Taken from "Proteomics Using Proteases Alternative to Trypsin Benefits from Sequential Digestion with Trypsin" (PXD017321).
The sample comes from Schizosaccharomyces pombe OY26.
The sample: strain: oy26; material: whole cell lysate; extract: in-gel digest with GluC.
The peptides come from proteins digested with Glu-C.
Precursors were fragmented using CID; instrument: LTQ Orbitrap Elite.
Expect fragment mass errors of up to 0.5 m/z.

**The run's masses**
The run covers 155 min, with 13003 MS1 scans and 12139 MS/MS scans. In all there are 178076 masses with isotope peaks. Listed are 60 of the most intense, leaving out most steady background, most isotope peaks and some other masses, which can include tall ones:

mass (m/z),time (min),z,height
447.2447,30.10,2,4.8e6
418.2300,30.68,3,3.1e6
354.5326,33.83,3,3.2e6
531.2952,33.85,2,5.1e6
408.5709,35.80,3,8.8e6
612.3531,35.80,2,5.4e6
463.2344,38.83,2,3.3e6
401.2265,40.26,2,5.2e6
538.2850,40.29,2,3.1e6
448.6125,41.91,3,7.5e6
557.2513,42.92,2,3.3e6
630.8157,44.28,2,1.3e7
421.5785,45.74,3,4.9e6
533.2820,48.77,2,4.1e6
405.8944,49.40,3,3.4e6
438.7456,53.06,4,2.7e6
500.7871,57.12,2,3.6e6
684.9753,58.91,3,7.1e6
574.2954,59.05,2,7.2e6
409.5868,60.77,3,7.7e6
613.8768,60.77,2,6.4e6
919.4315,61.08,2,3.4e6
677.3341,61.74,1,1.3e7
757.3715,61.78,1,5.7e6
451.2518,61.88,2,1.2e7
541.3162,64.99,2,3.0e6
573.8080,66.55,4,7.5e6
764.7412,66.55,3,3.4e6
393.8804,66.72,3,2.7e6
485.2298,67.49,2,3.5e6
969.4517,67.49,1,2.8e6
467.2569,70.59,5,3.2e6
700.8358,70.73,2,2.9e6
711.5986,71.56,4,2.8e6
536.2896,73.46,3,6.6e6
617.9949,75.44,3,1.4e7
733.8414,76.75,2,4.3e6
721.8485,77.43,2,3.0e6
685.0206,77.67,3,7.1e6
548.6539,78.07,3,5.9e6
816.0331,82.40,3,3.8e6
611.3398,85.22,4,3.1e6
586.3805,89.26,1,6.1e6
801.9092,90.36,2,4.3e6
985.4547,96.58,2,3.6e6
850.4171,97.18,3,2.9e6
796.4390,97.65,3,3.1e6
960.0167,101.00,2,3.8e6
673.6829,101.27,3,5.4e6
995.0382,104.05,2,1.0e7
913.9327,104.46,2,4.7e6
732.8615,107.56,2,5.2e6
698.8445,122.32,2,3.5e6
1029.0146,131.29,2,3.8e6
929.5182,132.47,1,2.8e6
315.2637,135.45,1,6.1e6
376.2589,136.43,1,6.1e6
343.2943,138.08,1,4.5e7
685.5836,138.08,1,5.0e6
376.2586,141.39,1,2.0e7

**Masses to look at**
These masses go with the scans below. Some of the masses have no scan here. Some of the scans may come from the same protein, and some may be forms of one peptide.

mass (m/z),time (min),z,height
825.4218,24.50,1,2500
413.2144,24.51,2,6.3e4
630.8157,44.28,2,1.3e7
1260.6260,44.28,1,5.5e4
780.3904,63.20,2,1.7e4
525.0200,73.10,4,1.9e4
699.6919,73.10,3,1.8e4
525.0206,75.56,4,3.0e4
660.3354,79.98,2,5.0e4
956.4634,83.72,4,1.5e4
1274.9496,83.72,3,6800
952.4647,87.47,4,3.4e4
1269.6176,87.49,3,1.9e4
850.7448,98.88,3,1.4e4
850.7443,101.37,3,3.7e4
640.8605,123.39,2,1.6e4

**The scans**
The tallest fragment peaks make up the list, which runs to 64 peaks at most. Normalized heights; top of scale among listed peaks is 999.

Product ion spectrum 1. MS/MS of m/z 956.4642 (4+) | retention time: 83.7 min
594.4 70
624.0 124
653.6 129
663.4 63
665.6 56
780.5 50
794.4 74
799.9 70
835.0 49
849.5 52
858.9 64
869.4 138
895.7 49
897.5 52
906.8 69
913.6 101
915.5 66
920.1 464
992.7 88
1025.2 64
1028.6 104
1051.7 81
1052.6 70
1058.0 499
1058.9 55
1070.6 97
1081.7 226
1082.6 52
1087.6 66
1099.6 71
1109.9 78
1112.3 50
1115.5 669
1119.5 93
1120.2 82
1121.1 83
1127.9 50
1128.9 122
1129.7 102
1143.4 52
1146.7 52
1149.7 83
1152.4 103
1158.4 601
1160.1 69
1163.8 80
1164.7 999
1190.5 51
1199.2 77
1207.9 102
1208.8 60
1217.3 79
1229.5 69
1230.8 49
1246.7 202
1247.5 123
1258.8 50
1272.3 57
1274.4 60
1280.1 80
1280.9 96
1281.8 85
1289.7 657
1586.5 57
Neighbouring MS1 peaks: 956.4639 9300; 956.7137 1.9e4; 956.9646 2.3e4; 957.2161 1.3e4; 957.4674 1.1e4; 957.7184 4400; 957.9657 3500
Best candidate: VVKPATM(+15.99)SNNAETQVNQNITVTGYPGDKPVATM(+15.99)WE
Match confidence: highly likely
Alternative assignments: none
From: Glutamyl endopeptidase (sspA, P0C1U8, Staphylococcus aureus), a common contaminant
Interpreted peaks:
mz,ion
849.5,y7
1149.7,y10
1246.7,y11
624.0,y11(2+)
1119.5,y20(2+)
1258.8,b12
1028.6,b19(2+)
1128.9,b21(2+)
1207.9,b23(2+)
1058.0,b30(3+)
1081.7,b31(3+)
1247.5,y11 13C

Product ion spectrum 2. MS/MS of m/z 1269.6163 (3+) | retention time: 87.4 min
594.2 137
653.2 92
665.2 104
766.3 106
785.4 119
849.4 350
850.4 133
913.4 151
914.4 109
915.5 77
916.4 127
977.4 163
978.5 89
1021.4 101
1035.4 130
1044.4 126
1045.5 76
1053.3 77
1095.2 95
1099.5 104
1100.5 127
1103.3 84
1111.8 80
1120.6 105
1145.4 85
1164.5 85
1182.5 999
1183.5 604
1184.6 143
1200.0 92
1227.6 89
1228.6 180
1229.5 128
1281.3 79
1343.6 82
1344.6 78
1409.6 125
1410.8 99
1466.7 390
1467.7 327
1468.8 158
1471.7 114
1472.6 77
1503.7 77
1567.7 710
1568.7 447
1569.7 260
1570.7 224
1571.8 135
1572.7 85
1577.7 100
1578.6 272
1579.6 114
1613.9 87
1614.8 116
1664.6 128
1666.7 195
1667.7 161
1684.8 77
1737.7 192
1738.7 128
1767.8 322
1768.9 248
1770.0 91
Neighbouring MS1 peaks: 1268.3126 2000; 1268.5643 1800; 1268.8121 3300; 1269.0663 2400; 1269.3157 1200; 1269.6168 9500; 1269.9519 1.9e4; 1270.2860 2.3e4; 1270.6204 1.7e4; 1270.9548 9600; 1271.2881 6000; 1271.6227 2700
Relative to scan 1, this peptide measures about 16.00 Da lighter. Shared peaks include that scan's y7. Moved by the same mass, divided by the ion's charge: scan 1's b21(2+) to 1120.6, b23(2+) to 1200.0.
Best candidate: VVKPATMSNNAETQVNQNITVTGYPGDKPVATM(+15.99)WE
Match confidence: highly likely
Alternative assignments: none
From: Glutamyl endopeptidase (sspA, P0C1U8, Staphylococcus aureus), a common contaminant
Interpreted peaks:
mz,ion
653.2,y5
849.4,y7
977.4,y8
1409.6,y12
1466.7,y13
1567.7,y14
1666.7,y15
1767.8,y16
1343.6,b13
1471.7,b14
1684.8,b16
1120.6,b21(2+)
1200.0,b23(2+)
1281.3,b24(2+)
1577.7,b30(2+)
1737.7,b33(2+)
1228.6,y11-H2O
1111.8,b21-H2O(2+)
850.4,y7 13C
978.5,y8 13C
1344.6,b13 13C
1410.8,y12 13C
1467.7,y13 13C
1472.6,b14 13C
1568.7,y14 13C
1667.7,y15 13C
1768.9,y16 13C

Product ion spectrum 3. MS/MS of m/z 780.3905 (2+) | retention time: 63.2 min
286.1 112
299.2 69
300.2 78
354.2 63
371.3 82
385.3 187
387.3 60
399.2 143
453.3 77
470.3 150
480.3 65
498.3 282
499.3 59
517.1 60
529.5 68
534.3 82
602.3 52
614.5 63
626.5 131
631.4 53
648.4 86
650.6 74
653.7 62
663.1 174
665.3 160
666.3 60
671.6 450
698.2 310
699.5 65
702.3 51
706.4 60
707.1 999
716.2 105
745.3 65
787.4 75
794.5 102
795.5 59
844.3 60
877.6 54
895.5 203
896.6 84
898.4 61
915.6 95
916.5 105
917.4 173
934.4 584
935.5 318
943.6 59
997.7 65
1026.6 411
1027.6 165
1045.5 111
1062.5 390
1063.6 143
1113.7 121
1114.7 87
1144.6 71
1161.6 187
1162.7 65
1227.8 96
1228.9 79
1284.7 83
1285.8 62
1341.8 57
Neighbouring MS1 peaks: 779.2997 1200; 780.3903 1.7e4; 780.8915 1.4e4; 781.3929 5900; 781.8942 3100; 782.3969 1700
Best candidate: IGEVVKPATMSNNAE
Match confidence: almost certain
Alternative assignments: none
From: Glutamyl endopeptidase (sspA, P0C1U8, Staphylococcus aureus), a common contaminant
Interpreted peaks:
mz,ion
534.3,y5
665.3,y6
934.4,y9
1062.5,y10
1161.6,y11
300.2,b3
399.2,b4
498.3,b5
626.5,b6
794.5,b8
895.5,b9
1026.6,b10
1113.7,b11
1227.8,b12
1341.8,b13
671.6,b13(2+)
707.1,b14(2+)
517.1,y5-NH3
917.4,y9-NH3
1045.5,y10-NH3
1144.6,y11-NH3
480.3,b5-H2O
706.4,b7-NH3
877.6,b9-H2O
371.3,a4
470.3,a5
499.3,b5 13C
666.3,y6 13C
795.5,b8 13C
896.6,b9 13C
935.5,y9 13C
1027.6,b10 13C
1063.6,y10 13C
1114.7,b11 13C
1162.7,y11 13C
1228.9,b12 13C

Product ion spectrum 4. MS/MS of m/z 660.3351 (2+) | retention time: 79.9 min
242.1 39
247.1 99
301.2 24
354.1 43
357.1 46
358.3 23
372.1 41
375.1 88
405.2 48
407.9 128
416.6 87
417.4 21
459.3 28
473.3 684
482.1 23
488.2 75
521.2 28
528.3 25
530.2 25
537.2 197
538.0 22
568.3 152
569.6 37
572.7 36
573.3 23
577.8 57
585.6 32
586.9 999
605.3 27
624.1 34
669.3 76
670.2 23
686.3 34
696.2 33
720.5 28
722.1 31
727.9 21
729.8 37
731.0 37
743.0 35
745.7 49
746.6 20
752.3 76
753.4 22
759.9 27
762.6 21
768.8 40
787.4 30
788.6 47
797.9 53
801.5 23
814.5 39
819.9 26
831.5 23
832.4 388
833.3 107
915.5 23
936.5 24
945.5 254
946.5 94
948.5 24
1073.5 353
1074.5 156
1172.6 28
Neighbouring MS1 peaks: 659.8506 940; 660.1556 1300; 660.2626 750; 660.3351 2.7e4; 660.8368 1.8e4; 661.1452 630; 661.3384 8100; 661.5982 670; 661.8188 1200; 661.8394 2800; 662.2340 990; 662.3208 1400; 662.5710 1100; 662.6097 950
Best candidate: HYAPVTYIQVE
Match confidence: almost certain
Alternative assignments: none
From: Glutamyl endopeptidase (sspA, P0C1U8, Staphylococcus aureus), a common contaminant
Interpreted peaks:
mz,ion
247.1,y2
375.1,y3
488.2,y4
752.3,y6
948.5,y8
301.2,b2
372.1,b3
568.3,b5
669.3,b6
832.4,b7
416.6,b7(2+)
945.5,b8
473.3,b8(2+)
1073.5,b9
537.2,b9(2+)
1172.6,b10
586.9,b10(2+)
357.1,y3-H2O
354.1,b3-H2O
407.9,b7-H2O(2+)
670.2,b6 13C
753.4,y6 13C
833.3,b7 13C
946.5,b8 13C
1074.5,b9 13C

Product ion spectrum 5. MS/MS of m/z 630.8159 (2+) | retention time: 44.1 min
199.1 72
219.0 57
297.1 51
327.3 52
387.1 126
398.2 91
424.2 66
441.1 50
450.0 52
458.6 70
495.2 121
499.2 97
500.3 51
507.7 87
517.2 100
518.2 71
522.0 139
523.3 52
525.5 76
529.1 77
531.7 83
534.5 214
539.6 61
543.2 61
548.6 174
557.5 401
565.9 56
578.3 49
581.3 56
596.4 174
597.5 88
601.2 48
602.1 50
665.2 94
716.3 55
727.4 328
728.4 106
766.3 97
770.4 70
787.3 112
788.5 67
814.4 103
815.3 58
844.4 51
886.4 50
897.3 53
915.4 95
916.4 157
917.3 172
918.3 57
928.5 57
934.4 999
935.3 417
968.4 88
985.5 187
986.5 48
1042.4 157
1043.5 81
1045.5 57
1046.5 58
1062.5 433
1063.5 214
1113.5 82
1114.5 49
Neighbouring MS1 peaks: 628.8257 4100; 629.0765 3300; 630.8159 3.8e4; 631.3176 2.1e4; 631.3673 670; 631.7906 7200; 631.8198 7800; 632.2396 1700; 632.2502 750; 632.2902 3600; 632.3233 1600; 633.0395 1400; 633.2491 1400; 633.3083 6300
Against scan 3, the neutral mass is about 299.15 Da lighter. Shared peaks include that scan's y6, y9 and y10. Moved by the same mass: that scan's b5 to 199.1 (b2 here), b6 to 327.3 (b3 here), b8 to 495.2 (b5 here), b9 to 596.4 (b6 here), b10 to 727.4 (b7 here).
Best candidate: VVKPATMSNNAE
Match confidence: almost certain
Alternative assignments: none
From: Glutamyl endopeptidase (sspA, P0C1U8, Staphylococcus aureus), a common contaminant
Interpreted peaks:
mz,ion
219.0,y2
665.2,y6
766.3,y7
934.4,y9
1062.5,y10
531.7,y10(2+)
581.3,y11(2+)
199.1,b2
327.3,b3
424.2,b4
495.2,b5
596.4,b6
727.4,b7
814.4,b8
928.5,b9
1042.4,b10
522.0,b10(2+)
1113.5,b11
557.5,b11(2+)
517.2,y5-NH3
916.4,y9-H2O
917.3,y9-NH3
1045.5,y10-NH3
578.3,b6-H2O
597.5,b6 13C
728.4,b7 13C
815.3,b8 13C
918.3,y9-NH3 13C
935.3,y9 13C
1043.5,b10 13C
1063.5,y10 13C
1114.5,b11 13C

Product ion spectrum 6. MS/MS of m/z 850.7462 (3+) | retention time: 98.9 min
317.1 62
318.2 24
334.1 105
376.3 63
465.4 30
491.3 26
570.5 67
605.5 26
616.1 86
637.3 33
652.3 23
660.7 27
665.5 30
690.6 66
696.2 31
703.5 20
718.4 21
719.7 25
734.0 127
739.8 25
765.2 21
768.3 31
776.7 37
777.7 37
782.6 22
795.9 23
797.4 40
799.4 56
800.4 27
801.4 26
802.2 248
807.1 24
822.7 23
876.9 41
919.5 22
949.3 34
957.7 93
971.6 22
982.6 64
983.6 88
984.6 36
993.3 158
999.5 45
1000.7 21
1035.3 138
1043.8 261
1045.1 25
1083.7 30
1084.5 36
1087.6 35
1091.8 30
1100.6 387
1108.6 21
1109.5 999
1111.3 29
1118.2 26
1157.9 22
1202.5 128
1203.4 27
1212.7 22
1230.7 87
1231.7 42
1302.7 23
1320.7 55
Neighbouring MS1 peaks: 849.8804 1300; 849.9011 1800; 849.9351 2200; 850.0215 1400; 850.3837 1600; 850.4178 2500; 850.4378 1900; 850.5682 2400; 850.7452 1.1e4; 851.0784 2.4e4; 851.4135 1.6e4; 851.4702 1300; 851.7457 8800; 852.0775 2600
Best candidate: TQVN(+0.98)QNITVTGYPGDKPVATMWE
Match confidence: about even
Alternative assignments: TQVNQN(+0.98)ITVTGYPGDKPVATMWE - less likely; TQVNQ(+0.98)NITVTGYPGDKPVATMWE - less likely; TQ(+0.98)VNQNITVTGYPGDKPVATMWE - less likely
From: Glutamyl endopeptidase (sspA, P0C1U8, Staphylococcus aureus), a common contaminant
Interpreted peaks, assuming the first:
mz,ion
334.1,y2
637.3,y5
1230.7,y11
616.1,y11(2+)
799.4,b7
999.5,b9
1100.6,b10
1320.7,b12
957.7,b18(2+)
993.3,b19(2+)
1043.8,b20(2+)
1109.5,b21(2+)
1202.5,b22(2+)
718.4,y6-H2O
1035.3,b20-NH3(2+)
971.6,a9
800.4,b7 13C
1000.7,b9 13C
1231.7,y11 13C

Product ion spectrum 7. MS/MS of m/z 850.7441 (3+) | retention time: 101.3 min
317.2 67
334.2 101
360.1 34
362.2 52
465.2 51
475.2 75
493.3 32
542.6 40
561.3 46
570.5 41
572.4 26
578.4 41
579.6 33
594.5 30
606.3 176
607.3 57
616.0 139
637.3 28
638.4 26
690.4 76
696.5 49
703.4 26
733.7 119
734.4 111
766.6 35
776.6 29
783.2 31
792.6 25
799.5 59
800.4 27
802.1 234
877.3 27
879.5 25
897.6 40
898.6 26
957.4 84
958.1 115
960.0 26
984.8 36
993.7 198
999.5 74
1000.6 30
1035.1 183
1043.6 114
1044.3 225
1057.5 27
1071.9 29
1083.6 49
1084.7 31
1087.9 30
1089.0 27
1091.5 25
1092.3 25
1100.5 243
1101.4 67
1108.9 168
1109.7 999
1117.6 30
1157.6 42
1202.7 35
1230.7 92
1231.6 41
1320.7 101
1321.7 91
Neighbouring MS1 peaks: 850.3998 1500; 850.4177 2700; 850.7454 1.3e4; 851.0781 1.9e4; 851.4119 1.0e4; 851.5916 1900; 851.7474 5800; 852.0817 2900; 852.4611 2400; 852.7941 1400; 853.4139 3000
Best candidate: TQVN(+0.98)QNITVTGYPGDKPVATMWE
Match confidence: about even
Alternative assignments: TQ(+0.98)VNQNITVTGYPGDKPVATMWE - less likely; TQVNQ(+0.98)NITVTGYPGDKPVATMWE - less likely; TQVNQN(+0.98)ITVTGYPGDKPVATMWE - less likely
From: Glutamyl endopeptidase (sspA, P0C1U8, Staphylococcus aureus), a common contaminant
Interpreted peaks, assuming the first:
mz,ion
334.2,y2
465.2,y3
637.3,y5
1230.7,y11
616.0,y11(2+)
776.6,y14(2+)
572.4,b5
799.5,b7
999.5,b9
1157.6,b11
1320.7,b12
957.4,b18(2+)
1043.6,b20(2+)
1108.9,b21(2+)
1083.6,b10-NH3
800.4,b7 13C
1000.6,b9 13C
1084.7,b10-NH3 13C
1231.6,y11 13C
1321.7,b12 13C

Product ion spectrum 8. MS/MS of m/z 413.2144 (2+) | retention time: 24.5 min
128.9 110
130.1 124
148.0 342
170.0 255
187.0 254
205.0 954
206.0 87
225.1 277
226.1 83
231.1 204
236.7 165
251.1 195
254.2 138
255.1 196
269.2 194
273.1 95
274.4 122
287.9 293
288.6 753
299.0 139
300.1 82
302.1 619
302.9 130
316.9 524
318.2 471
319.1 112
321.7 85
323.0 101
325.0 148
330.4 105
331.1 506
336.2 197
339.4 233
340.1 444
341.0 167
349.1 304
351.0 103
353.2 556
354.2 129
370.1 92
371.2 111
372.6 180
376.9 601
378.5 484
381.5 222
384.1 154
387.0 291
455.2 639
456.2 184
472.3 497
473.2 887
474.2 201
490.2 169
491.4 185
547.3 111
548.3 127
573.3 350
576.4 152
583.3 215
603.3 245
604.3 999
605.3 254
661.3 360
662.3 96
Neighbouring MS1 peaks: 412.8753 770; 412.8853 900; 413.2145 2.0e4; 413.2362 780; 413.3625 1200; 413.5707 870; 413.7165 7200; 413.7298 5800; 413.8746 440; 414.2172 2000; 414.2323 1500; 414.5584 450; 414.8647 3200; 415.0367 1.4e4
Best candidate: QNKHIGE
Match confidence: almost certain
Alternative assignments: none
From: Glutamyl endopeptidase (sspA, P0C1U8, Staphylococcus aureus), a common contaminant
Interpreted peaks:
mz,ion
148.0,y1
205.0,y2
318.2,y3
455.2,y4
583.3,y5
349.1,y6(2+)
371.2,b3
225.1,b2-H2O
353.2,b3-H2O
490.2,b4-H2O
603.3,b5-H2O
456.2,y4 13C

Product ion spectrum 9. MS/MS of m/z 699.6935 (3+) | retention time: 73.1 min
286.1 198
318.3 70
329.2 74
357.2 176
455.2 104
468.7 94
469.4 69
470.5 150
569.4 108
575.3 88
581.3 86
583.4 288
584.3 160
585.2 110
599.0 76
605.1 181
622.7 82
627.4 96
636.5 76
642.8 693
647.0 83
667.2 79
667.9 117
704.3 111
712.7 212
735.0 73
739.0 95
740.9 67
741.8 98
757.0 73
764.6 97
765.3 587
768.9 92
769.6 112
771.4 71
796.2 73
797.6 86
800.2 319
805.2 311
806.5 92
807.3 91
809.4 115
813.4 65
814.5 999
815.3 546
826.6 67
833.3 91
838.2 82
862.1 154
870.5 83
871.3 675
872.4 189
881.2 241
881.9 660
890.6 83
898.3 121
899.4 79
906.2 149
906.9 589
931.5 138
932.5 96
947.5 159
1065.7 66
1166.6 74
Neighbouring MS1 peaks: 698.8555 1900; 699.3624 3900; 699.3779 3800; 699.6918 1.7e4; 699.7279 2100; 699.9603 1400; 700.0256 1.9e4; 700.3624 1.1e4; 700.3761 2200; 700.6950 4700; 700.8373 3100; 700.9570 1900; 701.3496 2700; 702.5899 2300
Compared with scan 8, the neutral mass is about 1271.64 Da heavier. Shared peaks include scan 8's y3, y4 and y5.
Best candidate: GDLAIVKFSPNEQN(+0.98)KHIGE
Match confidence: more likely than not
Alternative assignments: GDLAIVKFSPNEQ(+0.98)NKHIGE - less likely; GDLAIVKFSPN(+0.98)EQNKHIGE - less likely
From: Glutamyl endopeptidase (sspA, P0C1U8, Staphylococcus aureus), a common contaminant
Interpreted peaks, assuming the first:
mz,ion
318.3,y3
455.2,y4
583.4,y5
1166.6,y10
765.3,y13(2+)
814.5,y14(2+)
871.3,y15(2+)
581.3,y15(3+)
906.9,y16(2+)
642.8,y17(3+)
286.1,b3
357.2,b4
470.5,b5
569.4,b6
931.5,b9
890.6,b16(2+)
947.5,b17(2+)
809.4,y7-NH3
329.2,a4
627.4,y11(2+) or b12-H2O(2+)
932.5,b9 13C

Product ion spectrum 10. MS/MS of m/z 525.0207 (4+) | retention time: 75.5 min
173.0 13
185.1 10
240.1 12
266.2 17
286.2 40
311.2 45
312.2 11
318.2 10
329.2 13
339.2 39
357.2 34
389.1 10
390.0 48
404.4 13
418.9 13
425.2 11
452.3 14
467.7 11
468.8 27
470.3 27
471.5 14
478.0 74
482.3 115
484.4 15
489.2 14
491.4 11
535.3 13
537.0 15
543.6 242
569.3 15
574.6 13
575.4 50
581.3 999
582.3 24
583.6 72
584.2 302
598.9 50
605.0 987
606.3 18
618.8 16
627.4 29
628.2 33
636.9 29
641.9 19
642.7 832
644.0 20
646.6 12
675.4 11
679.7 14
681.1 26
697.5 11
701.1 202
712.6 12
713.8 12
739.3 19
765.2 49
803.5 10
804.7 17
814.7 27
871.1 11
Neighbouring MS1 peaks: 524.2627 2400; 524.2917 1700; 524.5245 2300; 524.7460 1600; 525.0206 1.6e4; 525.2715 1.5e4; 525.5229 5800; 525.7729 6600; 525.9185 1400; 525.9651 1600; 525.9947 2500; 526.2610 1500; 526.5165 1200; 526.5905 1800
Best candidate: GDLAIVKFSPN(+0.98)EQNKHIGE
Match confidence: about even
Alternative assignments: GDLAIVKFSPNEQN(+0.98)KHIGE - less likely
From: Glutamyl endopeptidase (sspA, P0C1U8, Staphylococcus aureus), a common contaminant
Interpreted peaks, assuming the first:
mz,ion
478.0,y8(2+)
584.2,y10(2+)
627.4,y11(2+)
765.2,y13(2+)
814.7,y14(2+)
543.6,y14(3+)
581.3,y15(3+)
605.0,y16(3+)
642.7,y17(3+)
286.2,b3
357.2,b4
470.3,b5
339.2,b4-H2O
701.1,b13(2+) or y12(2+)

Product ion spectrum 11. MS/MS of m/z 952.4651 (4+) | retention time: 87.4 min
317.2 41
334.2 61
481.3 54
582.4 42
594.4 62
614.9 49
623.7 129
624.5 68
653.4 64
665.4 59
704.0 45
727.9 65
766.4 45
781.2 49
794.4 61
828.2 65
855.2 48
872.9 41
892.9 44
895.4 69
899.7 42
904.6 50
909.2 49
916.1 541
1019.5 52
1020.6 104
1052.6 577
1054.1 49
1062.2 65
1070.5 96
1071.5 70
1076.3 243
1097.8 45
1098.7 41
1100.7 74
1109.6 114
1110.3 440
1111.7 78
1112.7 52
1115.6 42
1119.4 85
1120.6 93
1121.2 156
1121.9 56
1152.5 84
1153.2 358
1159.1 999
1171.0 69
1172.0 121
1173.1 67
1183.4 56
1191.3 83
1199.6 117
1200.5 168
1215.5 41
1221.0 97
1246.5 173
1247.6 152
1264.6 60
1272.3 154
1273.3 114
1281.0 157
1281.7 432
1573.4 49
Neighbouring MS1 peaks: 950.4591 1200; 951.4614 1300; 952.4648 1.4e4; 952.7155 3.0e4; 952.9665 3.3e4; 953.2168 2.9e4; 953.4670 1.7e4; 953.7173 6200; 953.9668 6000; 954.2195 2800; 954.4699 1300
Same neutral mass as scan 2, at another charge and at about the same time. Recurring here: scan 2's b21(2+), b23(2+), b24(2+) and y5.
Best candidate: VVKPATMSNNAETQVNQNITVTGYPGDKPVATM(+15.99)WE
Match confidence: highly likely
Alternative assignments: none
From: Glutamyl endopeptidase (sspA, P0C1U8, Staphylococcus aureus), a common contaminant
Interpreted peaks:
mz,ion
334.2,y2
481.3,y3
582.4,y4
653.4,y5
1246.5,y11
623.7,y11(2+)
1119.4,y20(2+)
1020.6,b19(2+)
1120.6,b21(2+)
1171.0,b22(2+)
1199.6,b23(2+)
1281.0,b24(2+)
1052.6,b30(3+)
1076.3,b31(3+)
1109.6,b32(3+)
1159.1,b33(3+)
1221.0,b34(3+)
1111.7,b21-H2O(2+)
1272.3,b24-H2O(2+)
1247.6,y11 13C

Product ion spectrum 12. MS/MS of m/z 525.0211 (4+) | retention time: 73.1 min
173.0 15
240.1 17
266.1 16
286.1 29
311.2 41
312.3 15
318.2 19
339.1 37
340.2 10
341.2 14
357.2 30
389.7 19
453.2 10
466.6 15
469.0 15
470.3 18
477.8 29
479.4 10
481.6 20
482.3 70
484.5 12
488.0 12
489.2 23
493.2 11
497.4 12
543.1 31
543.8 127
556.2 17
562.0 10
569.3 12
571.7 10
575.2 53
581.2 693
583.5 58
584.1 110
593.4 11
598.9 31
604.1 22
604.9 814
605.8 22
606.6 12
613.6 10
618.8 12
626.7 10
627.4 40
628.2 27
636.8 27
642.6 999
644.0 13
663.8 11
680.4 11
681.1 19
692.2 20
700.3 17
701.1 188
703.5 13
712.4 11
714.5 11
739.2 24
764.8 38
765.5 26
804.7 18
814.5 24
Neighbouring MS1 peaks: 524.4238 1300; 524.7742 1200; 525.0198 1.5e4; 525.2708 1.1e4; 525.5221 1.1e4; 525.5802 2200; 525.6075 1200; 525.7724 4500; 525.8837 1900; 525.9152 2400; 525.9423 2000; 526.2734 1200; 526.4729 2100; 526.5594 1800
Best candidate: GDLAIVKFSPN(+0.98)EQNKHIGE
Match confidence: about even
Alternative assignments: GDLAIVKFSPNEQN(+0.98)KHIGE - less likely
From: Glutamyl endopeptidase (sspA, P0C1U8, Staphylococcus aureus), a common contaminant
Interpreted peaks, assuming the first:
mz,ion
477.8,y8(2+)
584.1,y10(2+)
627.4,y11(2+)
764.8,y13(2+)
814.5,y14(2+)
581.2,y15(3+)
604.9,y16(3+)
642.6,y17(3+)
286.1,b3
357.2,b4
339.1,b4-H2O
701.1,y12(2+) or b13(2+)

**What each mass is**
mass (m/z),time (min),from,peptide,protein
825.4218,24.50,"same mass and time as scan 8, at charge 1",QNKHIGE,"sspA of Staphylococcus aureus, a contaminant"
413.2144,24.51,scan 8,QNKHIGE,"sspA of Staphylococcus aureus, a contaminant"
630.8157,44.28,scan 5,VVKPATMSNNAE,"sspA of Staphylococcus aureus, a contaminant"
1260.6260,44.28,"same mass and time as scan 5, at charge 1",VVKPATMSNNAE,"sspA of Staphylococcus aureus, a contaminant"
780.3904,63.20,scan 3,IGEVVKPATMSNNAE,"sspA of Staphylococcus aureus, a contaminant"
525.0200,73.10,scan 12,GDLAIVKFSPN(+0.98)EQNKHIGE (site uncertain),"sspA of Staphylococcus aureus, a contaminant"
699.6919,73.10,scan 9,GDLAIVKFSPNEQN(+0.98)KHIGE (site uncertain),"sspA of Staphylococcus aureus, a contaminant"
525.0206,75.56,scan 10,GDLAIVKFSPN(+0.98)EQNKHIGE (site uncertain),"sspA of Staphylococcus aureus, a contaminant"
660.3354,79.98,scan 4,HYAPVTYIQVE,"sspA of Staphylococcus aureus, a contaminant"
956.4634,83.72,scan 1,VVKPATM(+15.99)SNNAETQVNQNITVTGYPGDKPVATM(+15.99)WE,"sspA of Staphylococcus aureus, a contaminant"
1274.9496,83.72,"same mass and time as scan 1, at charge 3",VVKPATM(+15.99)SNNAETQVNQNITVTGYPGDKPVATM(+15.99)WE,"sspA of Staphylococcus aureus, a contaminant"
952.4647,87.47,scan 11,VVKPATMSNNAETQVNQNITVTGYPGDKPVATM(+15.99)WE,"sspA of Staphylococcus aureus, a contaminant"
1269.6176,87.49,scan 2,VVKPATMSNNAETQVNQNITVTGYPGDKPVATM(+15.99)WE,"sspA of Staphylococcus aureus, a contaminant"
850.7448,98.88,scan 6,TQVN(+0.98)QNITVTGYPGDKPVATMWE (site uncertain),"sspA of Staphylococcus aureus, a contaminant"
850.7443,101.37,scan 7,TQVN(+0.98)QNITVTGYPGDKPVATMWE (site uncertain),"sspA of Staphylococcus aureus, a contaminant"
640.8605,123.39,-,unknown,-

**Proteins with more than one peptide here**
- Scans 1, 2, 3, 4, 5, 6, 7, 8, 9, 10, 11 and 12: 7 peptides of Glutamyl endopeptidase (sspA, P0C1U8, Staphylococcus aureus), a common contaminant. These scans cover residues 86-96 and 160-213 of its 336 residues.